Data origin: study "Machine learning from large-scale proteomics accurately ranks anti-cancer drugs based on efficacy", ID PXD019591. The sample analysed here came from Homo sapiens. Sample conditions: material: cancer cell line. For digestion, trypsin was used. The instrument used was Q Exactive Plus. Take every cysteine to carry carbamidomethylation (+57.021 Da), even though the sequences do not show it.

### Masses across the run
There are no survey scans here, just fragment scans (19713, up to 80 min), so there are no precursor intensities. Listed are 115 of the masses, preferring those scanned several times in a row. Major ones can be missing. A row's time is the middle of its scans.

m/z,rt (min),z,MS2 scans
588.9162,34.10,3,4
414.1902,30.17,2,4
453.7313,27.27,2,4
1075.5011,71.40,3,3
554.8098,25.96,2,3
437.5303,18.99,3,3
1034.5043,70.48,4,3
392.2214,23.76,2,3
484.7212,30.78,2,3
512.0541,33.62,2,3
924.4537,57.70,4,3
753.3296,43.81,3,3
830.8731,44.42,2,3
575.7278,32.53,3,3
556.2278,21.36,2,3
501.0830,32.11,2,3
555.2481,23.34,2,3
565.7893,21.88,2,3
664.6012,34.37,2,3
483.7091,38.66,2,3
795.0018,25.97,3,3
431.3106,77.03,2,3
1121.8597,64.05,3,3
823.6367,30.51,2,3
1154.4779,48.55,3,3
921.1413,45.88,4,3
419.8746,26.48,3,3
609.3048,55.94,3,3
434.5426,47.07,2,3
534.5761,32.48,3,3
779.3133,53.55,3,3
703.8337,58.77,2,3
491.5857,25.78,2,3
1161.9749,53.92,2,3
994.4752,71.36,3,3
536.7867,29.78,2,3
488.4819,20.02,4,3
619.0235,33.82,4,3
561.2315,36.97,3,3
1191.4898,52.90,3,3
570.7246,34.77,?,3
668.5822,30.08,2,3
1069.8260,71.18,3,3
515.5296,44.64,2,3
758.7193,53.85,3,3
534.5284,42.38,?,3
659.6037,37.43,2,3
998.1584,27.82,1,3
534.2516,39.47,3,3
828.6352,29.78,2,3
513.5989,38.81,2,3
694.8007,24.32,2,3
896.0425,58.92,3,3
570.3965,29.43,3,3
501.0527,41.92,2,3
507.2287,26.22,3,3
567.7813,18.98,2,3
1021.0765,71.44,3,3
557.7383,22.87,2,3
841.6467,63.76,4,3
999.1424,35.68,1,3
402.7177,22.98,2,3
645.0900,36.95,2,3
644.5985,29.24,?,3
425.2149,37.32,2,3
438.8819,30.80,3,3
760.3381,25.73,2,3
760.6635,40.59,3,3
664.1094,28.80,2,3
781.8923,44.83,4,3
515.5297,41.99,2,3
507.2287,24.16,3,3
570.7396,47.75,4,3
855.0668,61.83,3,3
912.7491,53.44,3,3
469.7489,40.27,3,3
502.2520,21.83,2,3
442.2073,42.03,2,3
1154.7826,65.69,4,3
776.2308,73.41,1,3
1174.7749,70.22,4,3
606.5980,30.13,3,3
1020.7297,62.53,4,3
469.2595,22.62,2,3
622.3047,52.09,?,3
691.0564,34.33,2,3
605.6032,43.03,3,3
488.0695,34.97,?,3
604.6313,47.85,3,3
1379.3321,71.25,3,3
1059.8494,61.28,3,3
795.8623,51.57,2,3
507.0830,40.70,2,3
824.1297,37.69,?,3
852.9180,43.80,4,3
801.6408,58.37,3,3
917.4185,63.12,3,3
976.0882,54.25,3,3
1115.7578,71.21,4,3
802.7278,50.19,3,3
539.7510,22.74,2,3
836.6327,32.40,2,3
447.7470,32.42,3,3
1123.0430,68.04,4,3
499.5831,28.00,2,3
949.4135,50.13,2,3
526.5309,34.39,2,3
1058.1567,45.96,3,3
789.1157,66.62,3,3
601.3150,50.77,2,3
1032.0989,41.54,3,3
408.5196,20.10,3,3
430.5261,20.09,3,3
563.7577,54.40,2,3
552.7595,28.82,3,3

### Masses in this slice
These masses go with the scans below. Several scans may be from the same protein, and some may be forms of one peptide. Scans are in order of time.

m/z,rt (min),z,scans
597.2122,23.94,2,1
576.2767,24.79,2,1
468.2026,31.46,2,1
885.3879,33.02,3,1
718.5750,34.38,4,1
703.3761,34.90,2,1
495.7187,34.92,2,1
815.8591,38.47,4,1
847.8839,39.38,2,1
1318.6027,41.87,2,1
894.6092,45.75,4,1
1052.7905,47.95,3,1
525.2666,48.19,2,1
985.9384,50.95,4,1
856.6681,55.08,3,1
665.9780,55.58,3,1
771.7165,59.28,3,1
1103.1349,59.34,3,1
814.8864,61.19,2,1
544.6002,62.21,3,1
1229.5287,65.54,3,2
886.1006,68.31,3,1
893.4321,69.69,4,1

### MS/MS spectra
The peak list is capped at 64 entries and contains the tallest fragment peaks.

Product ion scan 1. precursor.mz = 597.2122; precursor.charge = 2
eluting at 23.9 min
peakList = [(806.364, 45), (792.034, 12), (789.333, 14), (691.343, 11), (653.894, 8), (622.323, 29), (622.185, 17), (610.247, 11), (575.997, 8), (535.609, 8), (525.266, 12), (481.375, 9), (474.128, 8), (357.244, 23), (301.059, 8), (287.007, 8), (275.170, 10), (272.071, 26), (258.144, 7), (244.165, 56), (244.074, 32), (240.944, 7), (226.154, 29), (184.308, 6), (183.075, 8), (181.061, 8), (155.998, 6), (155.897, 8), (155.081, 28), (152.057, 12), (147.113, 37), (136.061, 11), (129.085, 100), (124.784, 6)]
Putative peptide: ECDS(ph)PSYQK, high
Annotated peaks:
| m/z | ion |
|---|---|
| 147.11 | y1 |
| 258.14 | y2-NH3 |
| 272.07 | b2-H2O |
| 275.17 | y2 |
| 474.13 | b4-H3PO4 |
| 525.27 | y4 |
| 622.32 | y5 |
| 691.34 | y6-H3PO4 |
| 789.33 | y6 |
| 806.36 | y7-H3PO4 |

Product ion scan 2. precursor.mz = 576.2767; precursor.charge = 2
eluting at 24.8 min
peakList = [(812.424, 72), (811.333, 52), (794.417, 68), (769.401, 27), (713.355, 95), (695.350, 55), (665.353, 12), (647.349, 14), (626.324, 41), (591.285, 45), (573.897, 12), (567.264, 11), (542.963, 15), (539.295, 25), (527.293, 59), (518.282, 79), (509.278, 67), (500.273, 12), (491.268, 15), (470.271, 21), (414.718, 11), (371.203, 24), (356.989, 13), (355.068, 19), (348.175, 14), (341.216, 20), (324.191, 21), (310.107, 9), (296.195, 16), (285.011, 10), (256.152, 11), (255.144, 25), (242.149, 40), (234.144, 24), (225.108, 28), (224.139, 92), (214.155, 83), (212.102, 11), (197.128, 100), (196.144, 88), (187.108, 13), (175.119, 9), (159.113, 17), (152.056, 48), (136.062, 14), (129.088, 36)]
Putative peptide: QLVSSS(ph)VHSK, fairly high; or QLVSS(ph)SVHSK, very low
Annotated peaks (first sequence):
| m/z | ion |
|---|---|
| 159.11 | int VS-CO |
| 187.11 | int VS |
| 214.16 | a2 |
| 224.14 | b2-H2O |
| 234.14 | y2 |
| 242.15 | b2 |
| 324.19 | b3-NH3 |
| 341.22 | b3 |
| 371.20 | y3 |
| 470.27 | y4 |
| 539.30 | y5-H3PO4 |
| 567.26 | parent-H2O²⁺ |
| 626.32 | y6-H3PO4 |
| 713.36 | y7-H3PO4 |
| 811.33 | y7 |
| 812.42 | y8-H3PO4 |

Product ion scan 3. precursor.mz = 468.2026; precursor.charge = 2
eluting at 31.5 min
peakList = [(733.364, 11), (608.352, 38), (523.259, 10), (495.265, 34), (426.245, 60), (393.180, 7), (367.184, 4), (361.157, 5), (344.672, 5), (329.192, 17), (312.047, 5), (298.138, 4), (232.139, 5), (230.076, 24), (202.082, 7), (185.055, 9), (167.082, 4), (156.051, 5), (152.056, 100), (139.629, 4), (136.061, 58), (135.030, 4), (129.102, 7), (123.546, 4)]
Putative peptide: NDIS(ph)PPGR, high
Annotated peaks:
| m/z | ion |
|---|---|
| 202.08 | a2 |
| 230.08 | b2 |
| 232.14 | y2 |
| 329.19 | y3 |
| 426.25 | y4 |
| 495.27 | y5-H3PO4 |
| 608.35 | y6-H3PO4 |

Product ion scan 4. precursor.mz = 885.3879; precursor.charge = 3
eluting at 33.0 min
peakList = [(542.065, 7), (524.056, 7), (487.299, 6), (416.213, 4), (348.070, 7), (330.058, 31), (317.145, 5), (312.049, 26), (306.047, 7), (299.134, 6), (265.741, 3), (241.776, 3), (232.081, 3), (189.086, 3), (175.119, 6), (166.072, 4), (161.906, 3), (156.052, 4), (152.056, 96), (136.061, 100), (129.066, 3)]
Putative peptide: STQIENQHQGAQDTSDLM(ox)S(ph)PSKR, low; or STQIENQHQGAQDTS(ph)DLM(ox)SPSKR, very low
Annotated peaks (first sequence):
| m/z | ion |
|---|---|
| 175.12 | y1 |
| 189.09 | b2 |
| 299.13 | b3-H2O |
| 317.15 | b3 |
| 487.30 | y4 |

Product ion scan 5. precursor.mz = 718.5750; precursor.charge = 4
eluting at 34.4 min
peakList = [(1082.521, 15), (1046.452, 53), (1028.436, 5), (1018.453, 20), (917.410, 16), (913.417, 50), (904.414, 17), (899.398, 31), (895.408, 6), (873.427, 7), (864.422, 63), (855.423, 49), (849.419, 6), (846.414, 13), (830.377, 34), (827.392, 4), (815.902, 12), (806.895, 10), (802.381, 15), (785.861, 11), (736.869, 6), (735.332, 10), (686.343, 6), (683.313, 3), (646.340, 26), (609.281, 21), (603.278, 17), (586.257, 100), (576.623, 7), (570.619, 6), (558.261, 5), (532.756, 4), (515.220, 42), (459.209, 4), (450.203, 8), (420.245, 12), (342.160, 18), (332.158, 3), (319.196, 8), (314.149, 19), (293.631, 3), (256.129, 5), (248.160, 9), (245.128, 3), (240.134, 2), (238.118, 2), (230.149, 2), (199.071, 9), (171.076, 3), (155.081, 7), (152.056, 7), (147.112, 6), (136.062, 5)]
Putative peptide: RGEGDAPFSEPGTTSTQRPSS(ph)PETATK, medium; or RGEGDAPFSEPGTTSTQRPS(ph)SPETATK, very low; or RGEGDAPFSEPGTTS(ph)TQRPSSPETATK, very low; or RGEGDAPFSEPGTTST(ph)QRPSSPETATK, very low
Annotated peaks (first sequence):
| m/z | ion |
|---|---|
| 147.11 | y1 |
| 155.08 | int PG |
| 230.15 | y2-H2O |
| 238.12 | int PGT-H2O |
| 245.13 | int PF |
| 248.16 | y2 |
| 256.13 | int PGT |
| 293.63 | b6²⁺ |
| 314.15 | int PFS-H2O |
| 319.20 | y3 |
| 332.16 | int PFS |
| 342.16 | b7²⁺ |
| 420.25 | y4 |
| 450.20 | b9-H2O²⁺ |
| 459.21 | b9²⁺ |
| 515.22 | b5 |
| 558.26 | a6 |
| 586.26 | b6 |
| 609.28 | y17³⁺ |
| 646.34 | y6 |
| 683.31 | b7 |
| 686.34 | y13-H3PO4²⁺ |
| 735.33 | y13²⁺ |
| 736.87 | y14-H3PO4²⁺ |
| 785.86 | y14²⁺ |
| 802.38 | a8 |
| 815.90 | y16-H3PO4²⁺ |
| 830.38 | b8 |
| 864.42 | y17-H3PO4²⁺ |
| 899.40 | b9-H2O |
| 904.41 | y17-H2O²⁺ |
| 913.42 | y17²⁺ |
| 917.41 | b9 |
| 1018.45 | a10 |
| 1028.44 | b10-H2O |
| 1046.45 | b10 |

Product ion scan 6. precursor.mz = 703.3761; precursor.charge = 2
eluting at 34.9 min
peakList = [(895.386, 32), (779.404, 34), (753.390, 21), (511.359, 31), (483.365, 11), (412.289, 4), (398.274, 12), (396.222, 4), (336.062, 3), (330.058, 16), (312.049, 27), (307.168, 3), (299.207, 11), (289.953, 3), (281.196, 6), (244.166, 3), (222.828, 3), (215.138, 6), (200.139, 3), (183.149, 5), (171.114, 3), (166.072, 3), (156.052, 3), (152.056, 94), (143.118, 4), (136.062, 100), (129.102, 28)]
Putative peptide: KAVVLPGGTATS(ph)PK, low; or KAVVLPGGTAT(ph)SPK, very low; or KAVVLPGGT(ph)ATSPK, very low
Annotated peaks (first sequence):
| m/z | ion |
|---|---|
| 129.10 | y1-H2O |
| 200.14 | b2 |
| 244.17 | y2 |
| 281.20 | b3-H2O |
| 299.21 | b3 |
| 398.27 | b4 |
| 483.37 | a5 |
| 511.36 | b5 |
| 895.39 | y9 |

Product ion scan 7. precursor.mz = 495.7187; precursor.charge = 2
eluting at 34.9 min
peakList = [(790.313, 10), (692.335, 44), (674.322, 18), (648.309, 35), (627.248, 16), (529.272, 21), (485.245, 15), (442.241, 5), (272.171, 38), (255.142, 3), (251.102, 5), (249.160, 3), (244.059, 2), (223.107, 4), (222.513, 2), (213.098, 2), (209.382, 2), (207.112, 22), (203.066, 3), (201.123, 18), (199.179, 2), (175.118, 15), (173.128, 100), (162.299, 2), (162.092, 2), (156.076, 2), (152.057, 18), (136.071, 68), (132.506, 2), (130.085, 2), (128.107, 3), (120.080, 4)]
Putative peptide: SLYSTS(ph)PR, medium; or SLYST(ph)SPR, very low; or SLYS(ph)TSPR, very low
Annotated peaks (first sequence):
| m/z | ion |
|---|---|
| 173.13 | a2 |
| 175.12 | y1 |
| 201.12 | b2 |
| 223.11 | int YS-CO |
| 251.10 | int YS |
| 255.14 | y2-NH3 |
| 272.17 | y2 |
| 442.24 | y4-H3PO4 |
| 529.27 | y5-H3PO4 |
| 627.25 | y5 |
| 692.34 | y6-H3PO4 |
| 790.31 | y6 |

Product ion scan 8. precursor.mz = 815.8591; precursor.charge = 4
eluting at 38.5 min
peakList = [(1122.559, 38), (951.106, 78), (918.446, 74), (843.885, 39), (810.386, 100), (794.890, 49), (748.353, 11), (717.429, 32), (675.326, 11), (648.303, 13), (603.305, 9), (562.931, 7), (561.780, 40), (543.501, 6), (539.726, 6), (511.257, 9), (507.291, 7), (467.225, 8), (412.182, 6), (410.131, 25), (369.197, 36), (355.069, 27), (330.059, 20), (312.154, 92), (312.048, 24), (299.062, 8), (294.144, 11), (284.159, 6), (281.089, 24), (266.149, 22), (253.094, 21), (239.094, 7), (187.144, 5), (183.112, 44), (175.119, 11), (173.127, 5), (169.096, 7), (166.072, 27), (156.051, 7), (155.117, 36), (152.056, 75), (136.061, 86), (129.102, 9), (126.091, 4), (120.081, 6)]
Putative peptide: S(ph)LEPAENVHGAGGGAFPASQT(ph)PSKPASADGHR, medium; or S(ph)LEPAENVHGAGGGAFPAS(ph)QTPSKPASADGHR, very low
Annotated peaks (first sequence):
| m/z | ion |
|---|---|
| 120.08 | imm(F) |
| 169.10 | int PA |
| 175.12 | y1 |
| 183.11 | b2-H3PO4 |
| 253.09 | a2 |
| 281.09 | b2 |
| 312.15 | b3-H3PO4 |
| 369.20 | y3 |
| 410.13 | b3 |
| 412.18 | int PAEN |
| 561.78 | y11²⁺ |
| 562.93 | y16³⁺ |
| 603.31 | y12-H3PO4²⁺ |
| 794.89 | y16-H3PO4²⁺ |
| 810.39 | y8 |
| 843.89 | y16²⁺ |
| 951.11 | y29³⁺ |
| 1122.56 | y11 |

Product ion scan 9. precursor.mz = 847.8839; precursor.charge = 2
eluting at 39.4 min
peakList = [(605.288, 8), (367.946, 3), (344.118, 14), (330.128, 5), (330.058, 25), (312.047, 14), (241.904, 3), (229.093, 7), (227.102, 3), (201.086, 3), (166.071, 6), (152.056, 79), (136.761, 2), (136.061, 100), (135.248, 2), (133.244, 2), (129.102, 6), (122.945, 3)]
Putative peptide: NNDLQDNYLSEQNK, low
Annotated peaks:
| m/z | ion |
|---|---|
| 129.10 | y1-H2O |
| 229.09 | b2 |
| 344.12 | b3 |
| 605.29 | y5 |

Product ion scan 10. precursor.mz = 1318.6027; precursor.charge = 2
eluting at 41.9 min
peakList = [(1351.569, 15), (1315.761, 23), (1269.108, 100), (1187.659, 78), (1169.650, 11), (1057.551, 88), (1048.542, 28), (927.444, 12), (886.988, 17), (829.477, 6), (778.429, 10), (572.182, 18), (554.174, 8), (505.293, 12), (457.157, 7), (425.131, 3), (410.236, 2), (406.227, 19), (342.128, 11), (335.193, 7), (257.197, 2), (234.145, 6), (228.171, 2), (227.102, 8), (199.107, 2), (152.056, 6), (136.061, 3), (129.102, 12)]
Putative peptide: (pyro)-QES(ph)DPEDDDVKKPALQSSVVATSK, fairly high
Annotated peaks:
| m/z | ion |
|---|---|
| 129.10 | y1-H2O |
| 199.11 | int PE-CO |
| 227.10 | int PE |
| 228.17 | int VK |
| 234.15 | y2 |
| 257.20 | int KK |
| 335.19 | y3 |
| 342.13 | int DPE |
| 406.23 | y4 |
| 410.24 | int PALQ |
| 425.13 | b4-H3PO4 |
| 457.16 | int DPED |
| 505.29 | y5 |
| 572.18 | int PEDDD |
| 778.43 | y8 |
| 829.48 | y16²⁺ |
| 886.99 | y17²⁺ |
| 1048.54 | y20-H2O²⁺ |
| 1057.55 | y20²⁺ |
| 1169.65 | y12-H2O |
| 1187.66 | y12 |
| 1315.76 | y13 |
| 1351.57 | b12-H3PO4 |

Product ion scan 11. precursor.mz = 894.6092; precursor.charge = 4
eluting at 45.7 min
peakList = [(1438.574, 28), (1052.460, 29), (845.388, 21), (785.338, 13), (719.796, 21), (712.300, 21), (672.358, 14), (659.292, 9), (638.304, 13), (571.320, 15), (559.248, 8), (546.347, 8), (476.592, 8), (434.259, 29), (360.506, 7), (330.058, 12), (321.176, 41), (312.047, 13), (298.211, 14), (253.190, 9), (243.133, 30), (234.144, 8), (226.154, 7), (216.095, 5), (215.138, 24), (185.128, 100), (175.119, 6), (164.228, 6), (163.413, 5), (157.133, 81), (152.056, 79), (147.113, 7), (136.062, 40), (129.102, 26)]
Putative peptide: IALESEGRPEEQM(ox)ES(ph)DNCSGGDDDWTHLSSK, very low; or IALESEGRPEEQM(ox)ESDNCS(ph)GGDDDWTHLSSK, very low; or IALES(ph)EGRPEEQM(ox)ESDNCSGGDDDWTHLSSK, very low
Annotated peaks (first sequence):
| m/z | ion |
|---|---|
| 129.10 | y1-H2O |
| 147.11 | y1 |
| 157.13 | a2 |
| 185.13 | b2 |
| 215.14 | int LE-CO |
| 234.14 | y2 |
| 243.13 | int LE |
| 298.21 | b3 |
| 321.18 | y3 |
| 434.26 | y4 |
| 571.32 | y5 |
| 659.29 | y12²⁺ |
| 672.36 | y6 |

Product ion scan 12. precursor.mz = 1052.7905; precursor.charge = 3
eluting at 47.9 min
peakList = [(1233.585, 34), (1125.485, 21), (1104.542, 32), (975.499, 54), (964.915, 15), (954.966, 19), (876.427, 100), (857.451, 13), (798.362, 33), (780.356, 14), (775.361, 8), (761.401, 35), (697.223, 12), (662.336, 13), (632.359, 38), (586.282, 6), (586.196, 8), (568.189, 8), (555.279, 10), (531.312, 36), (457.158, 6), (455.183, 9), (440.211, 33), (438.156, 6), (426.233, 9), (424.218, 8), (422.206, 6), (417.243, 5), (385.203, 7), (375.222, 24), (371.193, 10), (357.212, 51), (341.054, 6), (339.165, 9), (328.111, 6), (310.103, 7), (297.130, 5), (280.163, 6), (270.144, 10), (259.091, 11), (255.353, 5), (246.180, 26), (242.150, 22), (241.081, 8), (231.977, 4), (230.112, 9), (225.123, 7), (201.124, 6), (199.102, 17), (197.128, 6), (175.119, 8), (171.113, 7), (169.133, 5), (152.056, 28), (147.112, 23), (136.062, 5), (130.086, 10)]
Putative peptide: IQENTQTPTVQEES(ph)EEEEVDETGVEVK, low; or IQENTQT(ph)PTVQEESEEEEVDETGVEVK, very low; or IQENTQTPT(ph)VQEESEEEEVDETGVEVK, very low
Annotated peaks (first sequence):
| m/z | ion |
|---|---|
| 130.09 | y1-NH3 |
| 147.11 | y1 |
| 201.12 | int TV |
| 225.12 | b2-NH3 |
| 230.11 | int TQ |
| 241.08 | int EE-H2O |
| 242.15 | b2 |
| 246.18 | y2 |
| 259.09 | int EE |
| 357.21 | y3-H2O |
| 371.19 | b3 |
| 375.22 | y3 |
| 426.23 | int PTVQ |
| 531.31 | y5 |
| 555.28 | int PTVQE |
| 586.28 | b5 |
| 632.36 | y6 |
| 761.40 | y7 |
| 798.36 | b7-NH3 |
| 876.43 | y8 |
| 975.50 | y9 |
| 1104.54 | y10 |
| 1233.59 | y11 |

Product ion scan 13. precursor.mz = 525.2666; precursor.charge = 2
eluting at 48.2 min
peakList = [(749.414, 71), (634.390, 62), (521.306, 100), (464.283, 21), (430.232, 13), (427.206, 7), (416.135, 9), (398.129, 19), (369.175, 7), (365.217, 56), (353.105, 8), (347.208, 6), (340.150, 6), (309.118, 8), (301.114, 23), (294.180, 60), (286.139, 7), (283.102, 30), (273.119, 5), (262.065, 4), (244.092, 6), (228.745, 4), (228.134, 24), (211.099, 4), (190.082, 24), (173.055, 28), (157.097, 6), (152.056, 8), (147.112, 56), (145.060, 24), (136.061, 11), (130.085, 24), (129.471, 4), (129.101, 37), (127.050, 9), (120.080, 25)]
Putative peptide: none found

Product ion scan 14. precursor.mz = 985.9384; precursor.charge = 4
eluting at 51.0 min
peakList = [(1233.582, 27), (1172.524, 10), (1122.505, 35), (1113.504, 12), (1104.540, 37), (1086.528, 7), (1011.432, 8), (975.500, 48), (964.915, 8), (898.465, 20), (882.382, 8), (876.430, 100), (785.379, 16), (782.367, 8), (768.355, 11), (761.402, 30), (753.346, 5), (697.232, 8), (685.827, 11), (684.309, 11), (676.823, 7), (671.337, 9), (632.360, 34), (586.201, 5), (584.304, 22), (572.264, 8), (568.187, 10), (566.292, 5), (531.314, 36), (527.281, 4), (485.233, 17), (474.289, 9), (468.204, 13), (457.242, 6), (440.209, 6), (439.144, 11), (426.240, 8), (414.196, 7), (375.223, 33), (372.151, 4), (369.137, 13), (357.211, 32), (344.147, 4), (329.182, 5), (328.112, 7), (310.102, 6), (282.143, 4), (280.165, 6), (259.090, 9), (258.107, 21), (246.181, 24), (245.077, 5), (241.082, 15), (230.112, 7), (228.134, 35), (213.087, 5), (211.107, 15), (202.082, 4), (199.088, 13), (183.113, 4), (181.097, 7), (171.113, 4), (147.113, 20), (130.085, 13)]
Putative peptide: VQGEAVSNIQENTQTPTVQEES(ph)EEEEVDETGVEVK, low; or VQGEAVSNIQENTQTPT(ph)VQEESEEEEVDETGVEVK, very low; or VQGEAVSNIQENTQT(ph)PTVQEESEEEEVDETGVEVK, very low; or VQGEAVSNIQENT(ph)QTPTVQEESEEEEVDETGVEVK, very low
Annotated peaks (first sequence):
| m/z | ion |
|---|---|
| 130.09 | y1-NH3 |
| 147.11 | y1 |
| 171.11 | int AV |
| 202.08 | int SN |
| 211.11 | b2-NH3 |
| 228.13 | b2 |
| 230.11 | int TQ |
| 241.08 | int EE-H2O |
| 245.08 | int DE |
| 246.18 | y2 |
| 258.11 | int QE |
| 259.09 | int EE |
| 329.18 | int TVQ |
| 344.15 | int EVD |
| 357.21 | y3-H2O |
| 372.15 | int QEN |
| 375.22 | y3 |
| 414.20 | b4 |
| 457.24 | a5 |
| 468.20 | b5-NH3 |
| 474.29 | y4 |
| 485.23 | b5 |
| 531.31 | y5 |
| 566.29 | b6-H2O |
| 584.30 | b6 |
| 632.36 | y6 |
| 671.34 | b7 |
| 761.40 | y7 |
| 768.36 | b8-NH3 |
| 785.38 | b8 |
| 876.43 | y8 |
| 898.47 | b9 |
| 975.50 | y9 |
| 1086.53 | y10-H2O |
| 1104.54 | y10 |
| 1122.51 | y20-H3PO4²⁺ |
| 1233.58 | y11 |

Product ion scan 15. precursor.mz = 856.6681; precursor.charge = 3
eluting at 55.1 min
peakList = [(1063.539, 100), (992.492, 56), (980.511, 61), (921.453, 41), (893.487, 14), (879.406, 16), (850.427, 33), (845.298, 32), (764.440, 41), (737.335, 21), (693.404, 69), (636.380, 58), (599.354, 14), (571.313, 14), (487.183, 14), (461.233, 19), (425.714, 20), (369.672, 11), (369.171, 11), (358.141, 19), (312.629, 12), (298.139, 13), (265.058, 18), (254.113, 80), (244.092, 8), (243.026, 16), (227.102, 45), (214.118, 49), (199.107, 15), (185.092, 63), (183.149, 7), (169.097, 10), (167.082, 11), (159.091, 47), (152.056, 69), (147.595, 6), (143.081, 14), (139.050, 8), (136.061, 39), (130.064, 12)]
Putative peptide: AAPQCHTLLAPEMEDNEMSCS(ph)P, low
Annotated peaks:
| m/z | ion |
|---|---|
| 143.08 | b2 |
| 185.09 | y2-H3PO4 |
| 265.06 | y2-H2O |
| 298.14 | int APE |
| 358.14 | int PEM |
| 487.18 | int PEME |
| 737.34 | int PQCHTL |
| 879.41 | b8 |
| 992.49 | b9 |
| 1063.54 | b10 |

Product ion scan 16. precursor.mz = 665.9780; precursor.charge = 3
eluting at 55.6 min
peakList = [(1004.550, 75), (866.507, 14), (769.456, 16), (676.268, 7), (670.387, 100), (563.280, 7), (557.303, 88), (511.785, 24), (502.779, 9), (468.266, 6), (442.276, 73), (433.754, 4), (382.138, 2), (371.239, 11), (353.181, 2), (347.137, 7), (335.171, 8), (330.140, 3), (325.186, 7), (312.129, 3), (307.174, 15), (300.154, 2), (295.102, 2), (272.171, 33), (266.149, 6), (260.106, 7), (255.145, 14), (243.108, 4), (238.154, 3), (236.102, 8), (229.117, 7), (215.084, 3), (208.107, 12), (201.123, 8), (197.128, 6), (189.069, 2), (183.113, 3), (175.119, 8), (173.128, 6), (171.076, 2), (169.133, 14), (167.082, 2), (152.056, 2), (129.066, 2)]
Putative peptide: AGMSSNQSISS(ph)PVLDAVPR, fairly high
Annotated peaks:
| m/z | ion |
|---|---|
| 129.07 | b2 |
| 169.13 | int PV-CO |
| 173.13 | int SI-CO |
| 175.12 | y1 |
| 183.11 | int SI-H2O |
| 189.07 | int GM |
| 197.13 | int PV |
| 201.12 | int SI |
| 229.12 | int LD |
| 243.11 | int NQ |
| 255.15 | y2-NH3 |
| 260.11 | b3 |
| 272.17 | y2 |
| 300.15 | int LDA |
| 312.13 | int SNQ-H2O |
| 330.14 | int SNQ |
| 347.14 | b4 |
| 371.24 | y3 |
| 433.75 | y8²⁺ |
| 442.28 | y4 |
| 468.27 | y9-H3PO4²⁺ |
| 511.79 | y10-H3PO4²⁺ |
| 557.30 | y5 |
| 670.39 | y6 |
| 676.27 | b7 |
| 769.46 | y7 |
| 866.51 | y8 |

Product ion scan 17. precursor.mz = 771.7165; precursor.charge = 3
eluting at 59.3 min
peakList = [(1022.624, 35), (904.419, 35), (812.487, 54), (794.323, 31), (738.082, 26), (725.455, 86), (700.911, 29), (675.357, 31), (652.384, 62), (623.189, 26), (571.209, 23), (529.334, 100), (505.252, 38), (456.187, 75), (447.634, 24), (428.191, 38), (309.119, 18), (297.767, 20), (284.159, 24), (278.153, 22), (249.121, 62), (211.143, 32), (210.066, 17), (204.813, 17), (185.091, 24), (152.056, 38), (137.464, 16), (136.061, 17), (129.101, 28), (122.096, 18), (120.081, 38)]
Putative peptide: (pyro)-QQS(ph)FCAKPPPSPLSPVPSVVK, fairly high
Annotated peaks:
| m/z | ion |
|---|---|
| 120.08 | imm(F) |
| 129.10 | y1-H2O |
| 185.09 | int PS |
| 211.14 | int PL |
| 284.16 | int SPV |
| 309.12 | b3-H3PO4 |
| 456.19 | b4-H3PO4 |
| 529.33 | y5 |
| 652.38 | y13²⁺ |
| 700.91 | y14²⁺ |
| 725.46 | y7 |
| 812.49 | y8 |
| 1022.62 | y10 |

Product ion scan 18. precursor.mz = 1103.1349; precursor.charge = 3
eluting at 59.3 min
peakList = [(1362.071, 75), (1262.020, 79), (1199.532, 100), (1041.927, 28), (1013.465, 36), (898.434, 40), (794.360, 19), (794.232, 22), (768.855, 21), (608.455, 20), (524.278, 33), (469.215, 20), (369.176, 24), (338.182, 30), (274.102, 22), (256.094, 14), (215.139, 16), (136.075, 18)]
Putative peptide: VGDTITVAAWNHSAS(ph)MEEEGEDCTLSVYR, very low; or VGDTITVAAWNHS(ph)ASMEEEGEDCTLSVYR, very low; or VGDTIT(ph)VAAWNHSASMEEEGEDCTLSVYR, very low; or VGDT(ph)ITVAAWNHSASMEEEGEDCTLSVYR, very low
Annotated peaks (first sequence):
| m/z | ion |
|---|---|
| 136.08 | imm(Y) |
| 215.14 | int TI |
| 274.10 | int GDT |
| 338.18 | y2 |
| 524.28 | y4 |
| 898.43 | y7 |
| 1013.47 | y8 |
| 1199.53 | y10 |

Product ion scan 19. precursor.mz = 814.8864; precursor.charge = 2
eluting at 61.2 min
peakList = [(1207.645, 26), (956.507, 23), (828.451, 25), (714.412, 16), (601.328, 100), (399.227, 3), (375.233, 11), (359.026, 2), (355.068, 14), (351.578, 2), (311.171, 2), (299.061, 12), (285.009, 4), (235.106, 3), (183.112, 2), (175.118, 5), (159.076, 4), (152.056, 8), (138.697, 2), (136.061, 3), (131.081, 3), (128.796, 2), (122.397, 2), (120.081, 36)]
Putative peptide: SAFS(ph)SLQNIPESLR, low; or SAFSS(ph)LQNIPESLR, low
Annotated peaks (first sequence):
| m/z | ion |
|---|---|
| 120.08 | imm(F) |
| 131.08 | a2 |
| 159.08 | b2 |
| 175.12 | y1 |
| 375.23 | y3 |
| 601.33 | y5 |
| 714.41 | y6 |
| 828.45 | y7 |
| 956.51 | y8 |

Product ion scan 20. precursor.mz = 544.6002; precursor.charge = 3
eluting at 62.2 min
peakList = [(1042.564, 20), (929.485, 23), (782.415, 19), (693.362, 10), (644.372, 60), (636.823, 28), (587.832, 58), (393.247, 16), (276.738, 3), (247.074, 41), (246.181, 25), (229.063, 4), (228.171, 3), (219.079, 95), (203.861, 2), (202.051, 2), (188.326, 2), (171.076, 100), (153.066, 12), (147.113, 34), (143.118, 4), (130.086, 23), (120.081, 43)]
Putative peptide: DMLGSLRDS(ph)ALFVK, low; or DMLGS(ph)LRDSALFVK, low
Annotated peaks (first sequence):
| m/z | ion |
|---|---|
| 120.08 | imm(F) |
| 130.09 | y1-NH3 |
| 147.11 | y1 |
| 219.08 | a2 |
| 228.17 | y2-H2O |
| 229.06 | b2-H2O |
| 246.18 | y2 |
| 247.07 | b2 |
| 393.25 | y3 |
| 587.83 | y11-H3PO4²⁺ |
| 636.82 | y11²⁺ |
| 644.37 | y12-H3PO4²⁺ |
| 693.36 | y12²⁺ |

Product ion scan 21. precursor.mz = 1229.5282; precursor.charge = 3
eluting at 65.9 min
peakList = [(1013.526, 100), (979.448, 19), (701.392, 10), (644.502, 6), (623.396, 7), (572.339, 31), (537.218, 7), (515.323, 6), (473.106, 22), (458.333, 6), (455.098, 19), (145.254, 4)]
Putative peptide: EVDPS(ph)TGELQSLQMPESEGPSS(ph)LDPSQEGPTGLK, very low; or EVDPSTGELQS(ph)LQMPESEGPSS(ph)LDPSQEGPTGLK, very low; or EVDPSTGELQSLQMPESEGPS(ph)S(ph)LDPSQEGPTGLK, very low; or EVDPSTGELQSLQMPES(ph)EGPSS(ph)LDPSQEGPTGLK, very low
Annotated peaks (first sequence):
| m/z | ion |
|---|---|
| 515.32 | y5 |
| 572.34 | y6 |
| 701.39 | y7 |
| 1013.53 | y10 |

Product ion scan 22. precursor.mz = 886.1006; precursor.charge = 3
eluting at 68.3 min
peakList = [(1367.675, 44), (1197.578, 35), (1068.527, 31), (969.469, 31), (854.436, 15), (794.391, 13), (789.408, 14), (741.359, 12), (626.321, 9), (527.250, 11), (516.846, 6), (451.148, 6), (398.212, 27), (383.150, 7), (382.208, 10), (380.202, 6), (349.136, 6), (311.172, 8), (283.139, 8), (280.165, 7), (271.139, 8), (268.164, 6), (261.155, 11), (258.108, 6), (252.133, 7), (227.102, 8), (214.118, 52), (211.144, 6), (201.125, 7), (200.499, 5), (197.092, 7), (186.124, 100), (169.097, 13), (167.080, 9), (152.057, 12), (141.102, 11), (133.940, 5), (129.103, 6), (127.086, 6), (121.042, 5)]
Putative peptide: NVGESVAAALS(ph)PLGIEVDIDVEHGGK, fairly high; or NVGES(ph)VAAALSPLGIEVDIDVEHGGK, very low
Annotated peaks (first sequence):
| m/z | ion |
|---|---|
| 129.10 | y1-H2O |
| 186.12 | a2 |
| 197.09 | b2-NH3 |
| 211.14 | int PL |
| 214.12 | b2 |
| 261.16 | y3 |
| 268.16 | int PLG |
| 271.14 | b3 |
| 380.20 | y4-H2O |
| 383.15 | b4-NH3 |
| 398.21 | y4 |
| 527.25 | y5 |
| 626.32 | y6 |
| 741.36 | y7 |
| 789.41 | y15²⁺ |
| 854.44 | y8 |
| 969.47 | y9 |
| 1068.53 | y10 |
| 1197.58 | y11 |
| 1367.68 | y13 |

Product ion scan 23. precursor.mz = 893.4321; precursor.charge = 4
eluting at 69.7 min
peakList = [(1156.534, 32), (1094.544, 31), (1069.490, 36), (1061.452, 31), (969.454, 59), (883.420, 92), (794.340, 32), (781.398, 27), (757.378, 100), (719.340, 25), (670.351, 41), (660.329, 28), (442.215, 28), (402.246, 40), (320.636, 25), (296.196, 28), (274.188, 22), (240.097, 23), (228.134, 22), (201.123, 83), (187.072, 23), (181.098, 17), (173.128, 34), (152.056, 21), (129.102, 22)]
Putative peptide: LSLSPALQDALHTFPQLQVEQSGEGS(ph)PEEGAVR, fairly high
Annotated peaks:
| m/z | ion |
|---|---|
| 173.13 | a2 |
| 187.07 | int DA |
| 201.12 | b2 |
| 228.13 | int QV |
| 274.19 | y2 |
| 296.20 | b3-H2O |
| 402.25 | y4 |
| 442.22 | y9-H3PO4²⁺ |
| 660.33 | y6 |
| 757.38 | y7 |
| 883.42 | y9-H3PO4 |
| 1069.49 | y11-H3PO4 |
| 1156.53 | y12-H3PO4 |

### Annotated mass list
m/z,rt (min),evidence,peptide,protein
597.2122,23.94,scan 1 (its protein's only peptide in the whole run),ECDS(ph)PSYQK,CT45A1 (or a close relative) (rests on one peptide)
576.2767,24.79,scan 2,QLVSSS(ph)VHSK (site uncertain),CDC42EP4
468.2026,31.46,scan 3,NDIS(ph)PPGR,ERCC6L
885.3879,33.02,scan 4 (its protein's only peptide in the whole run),STQIENQHQGAQDTSDLM(ox)S(ph)PSKR (only a guess),"INTS10, if the peptide is right (rests on one peptide)"
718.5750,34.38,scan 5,RGEGDAPFSEPGTTSTQRPSS(ph)PETATK (site uncertain),SRRM2
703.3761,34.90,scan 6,KAVVLPGGTATS(ph)PK (site uncertain),ZNF687
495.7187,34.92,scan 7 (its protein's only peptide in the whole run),SLYSTS(ph)PR (site uncertain),GRIP1 (rests on one peptide)
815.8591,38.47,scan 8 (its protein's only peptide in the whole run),S(ph)LEPAENVHGAGGGAFPASQT(ph)PSKPASADGHR (site uncertain),SRC (rests on one peptide)
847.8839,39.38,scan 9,NNDLQDNYLSEQNK (uncertain),"LUZP1, if the peptide is right"
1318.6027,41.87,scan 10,(pyro)-QES(ph)DPEDDDVKKPALQSSVVATSK,PNN
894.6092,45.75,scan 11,IALESEGRPEEQM(ox)ES(ph)DNCSGGDDDWTHLSSK (site uncertain),SQSTM1
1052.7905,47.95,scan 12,IQENTQTPTVQEES(ph)EEEEVDETGVEVK (site uncertain),NACA (or a close relative)
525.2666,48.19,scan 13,unknown,-
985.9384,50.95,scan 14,VQGEAVSNIQENTQTPTVQEES(ph)EEEEVDETGVEVK (site uncertain),NACA
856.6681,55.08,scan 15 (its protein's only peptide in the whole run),AAPQCHTLLAPEMEDNEMSCS(ph)P (uncertain),"FTSJ1, if the peptide is right (rests on one peptide)"
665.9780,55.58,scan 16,AGMSSNQSISS(ph)PVLDAVPR,SRRM2
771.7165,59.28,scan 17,(pyro)-QQS(ph)FCAKPPPSPLSPVPSVVK,RAPH1
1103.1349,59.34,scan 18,VGDTITVAAWNHSAS(ph)MEEEGEDCTLSVYR (only a guess),"LUZP1, if the peptide is right"
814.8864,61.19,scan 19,SAFS(ph)SLQNIPESLR (site uncertain),SHROOM3
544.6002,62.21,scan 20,DMLGSLRDS(ph)ALFVK (site uncertain),CDC42EP4
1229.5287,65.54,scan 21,EVDPS(ph)TGELQSLQMPESEGPSS(ph)LDPSQEGPTGLK (only a guess),"SQSTM1, if the peptide is right"
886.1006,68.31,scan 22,NVGESVAAALS(ph)PLGIEVDIDVEHGGK (site uncertain),SQSTM1
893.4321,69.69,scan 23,LSLSPALQDALHTFPQLQVEQSGEGS(ph)PEEGAVR,PRR12

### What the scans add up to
- Scans 2 and 20: 2 peptides of Cdc42 effector protein 4 (CDC42EP4, Q9H3Q1). These scans cover residues 6-15 and 101-114 of its 356 residues.
- Scans 5 and 16: 2 peptides of Serine/arginine repetitive matrix protein 2 (SRRM2, Q9UQ35). These scans cover residues 303-329 and 1394-1412 of its 2752 residues.
- Scans 11 and 22: 2 peptides of Sequestosome-1 (SQSTM1, Q13501). These scans cover residues 239-264 and 314-344 of its 440 residues. Scan 21 may belong here too.
- Scans 12 and 14: 2 peptides of Nascent polypeptide-associated complex subunit alpha (NACA, Q13765). These scans cover residues 145-179 of its 215 residues. 1 of the peptides could also come from a close relative.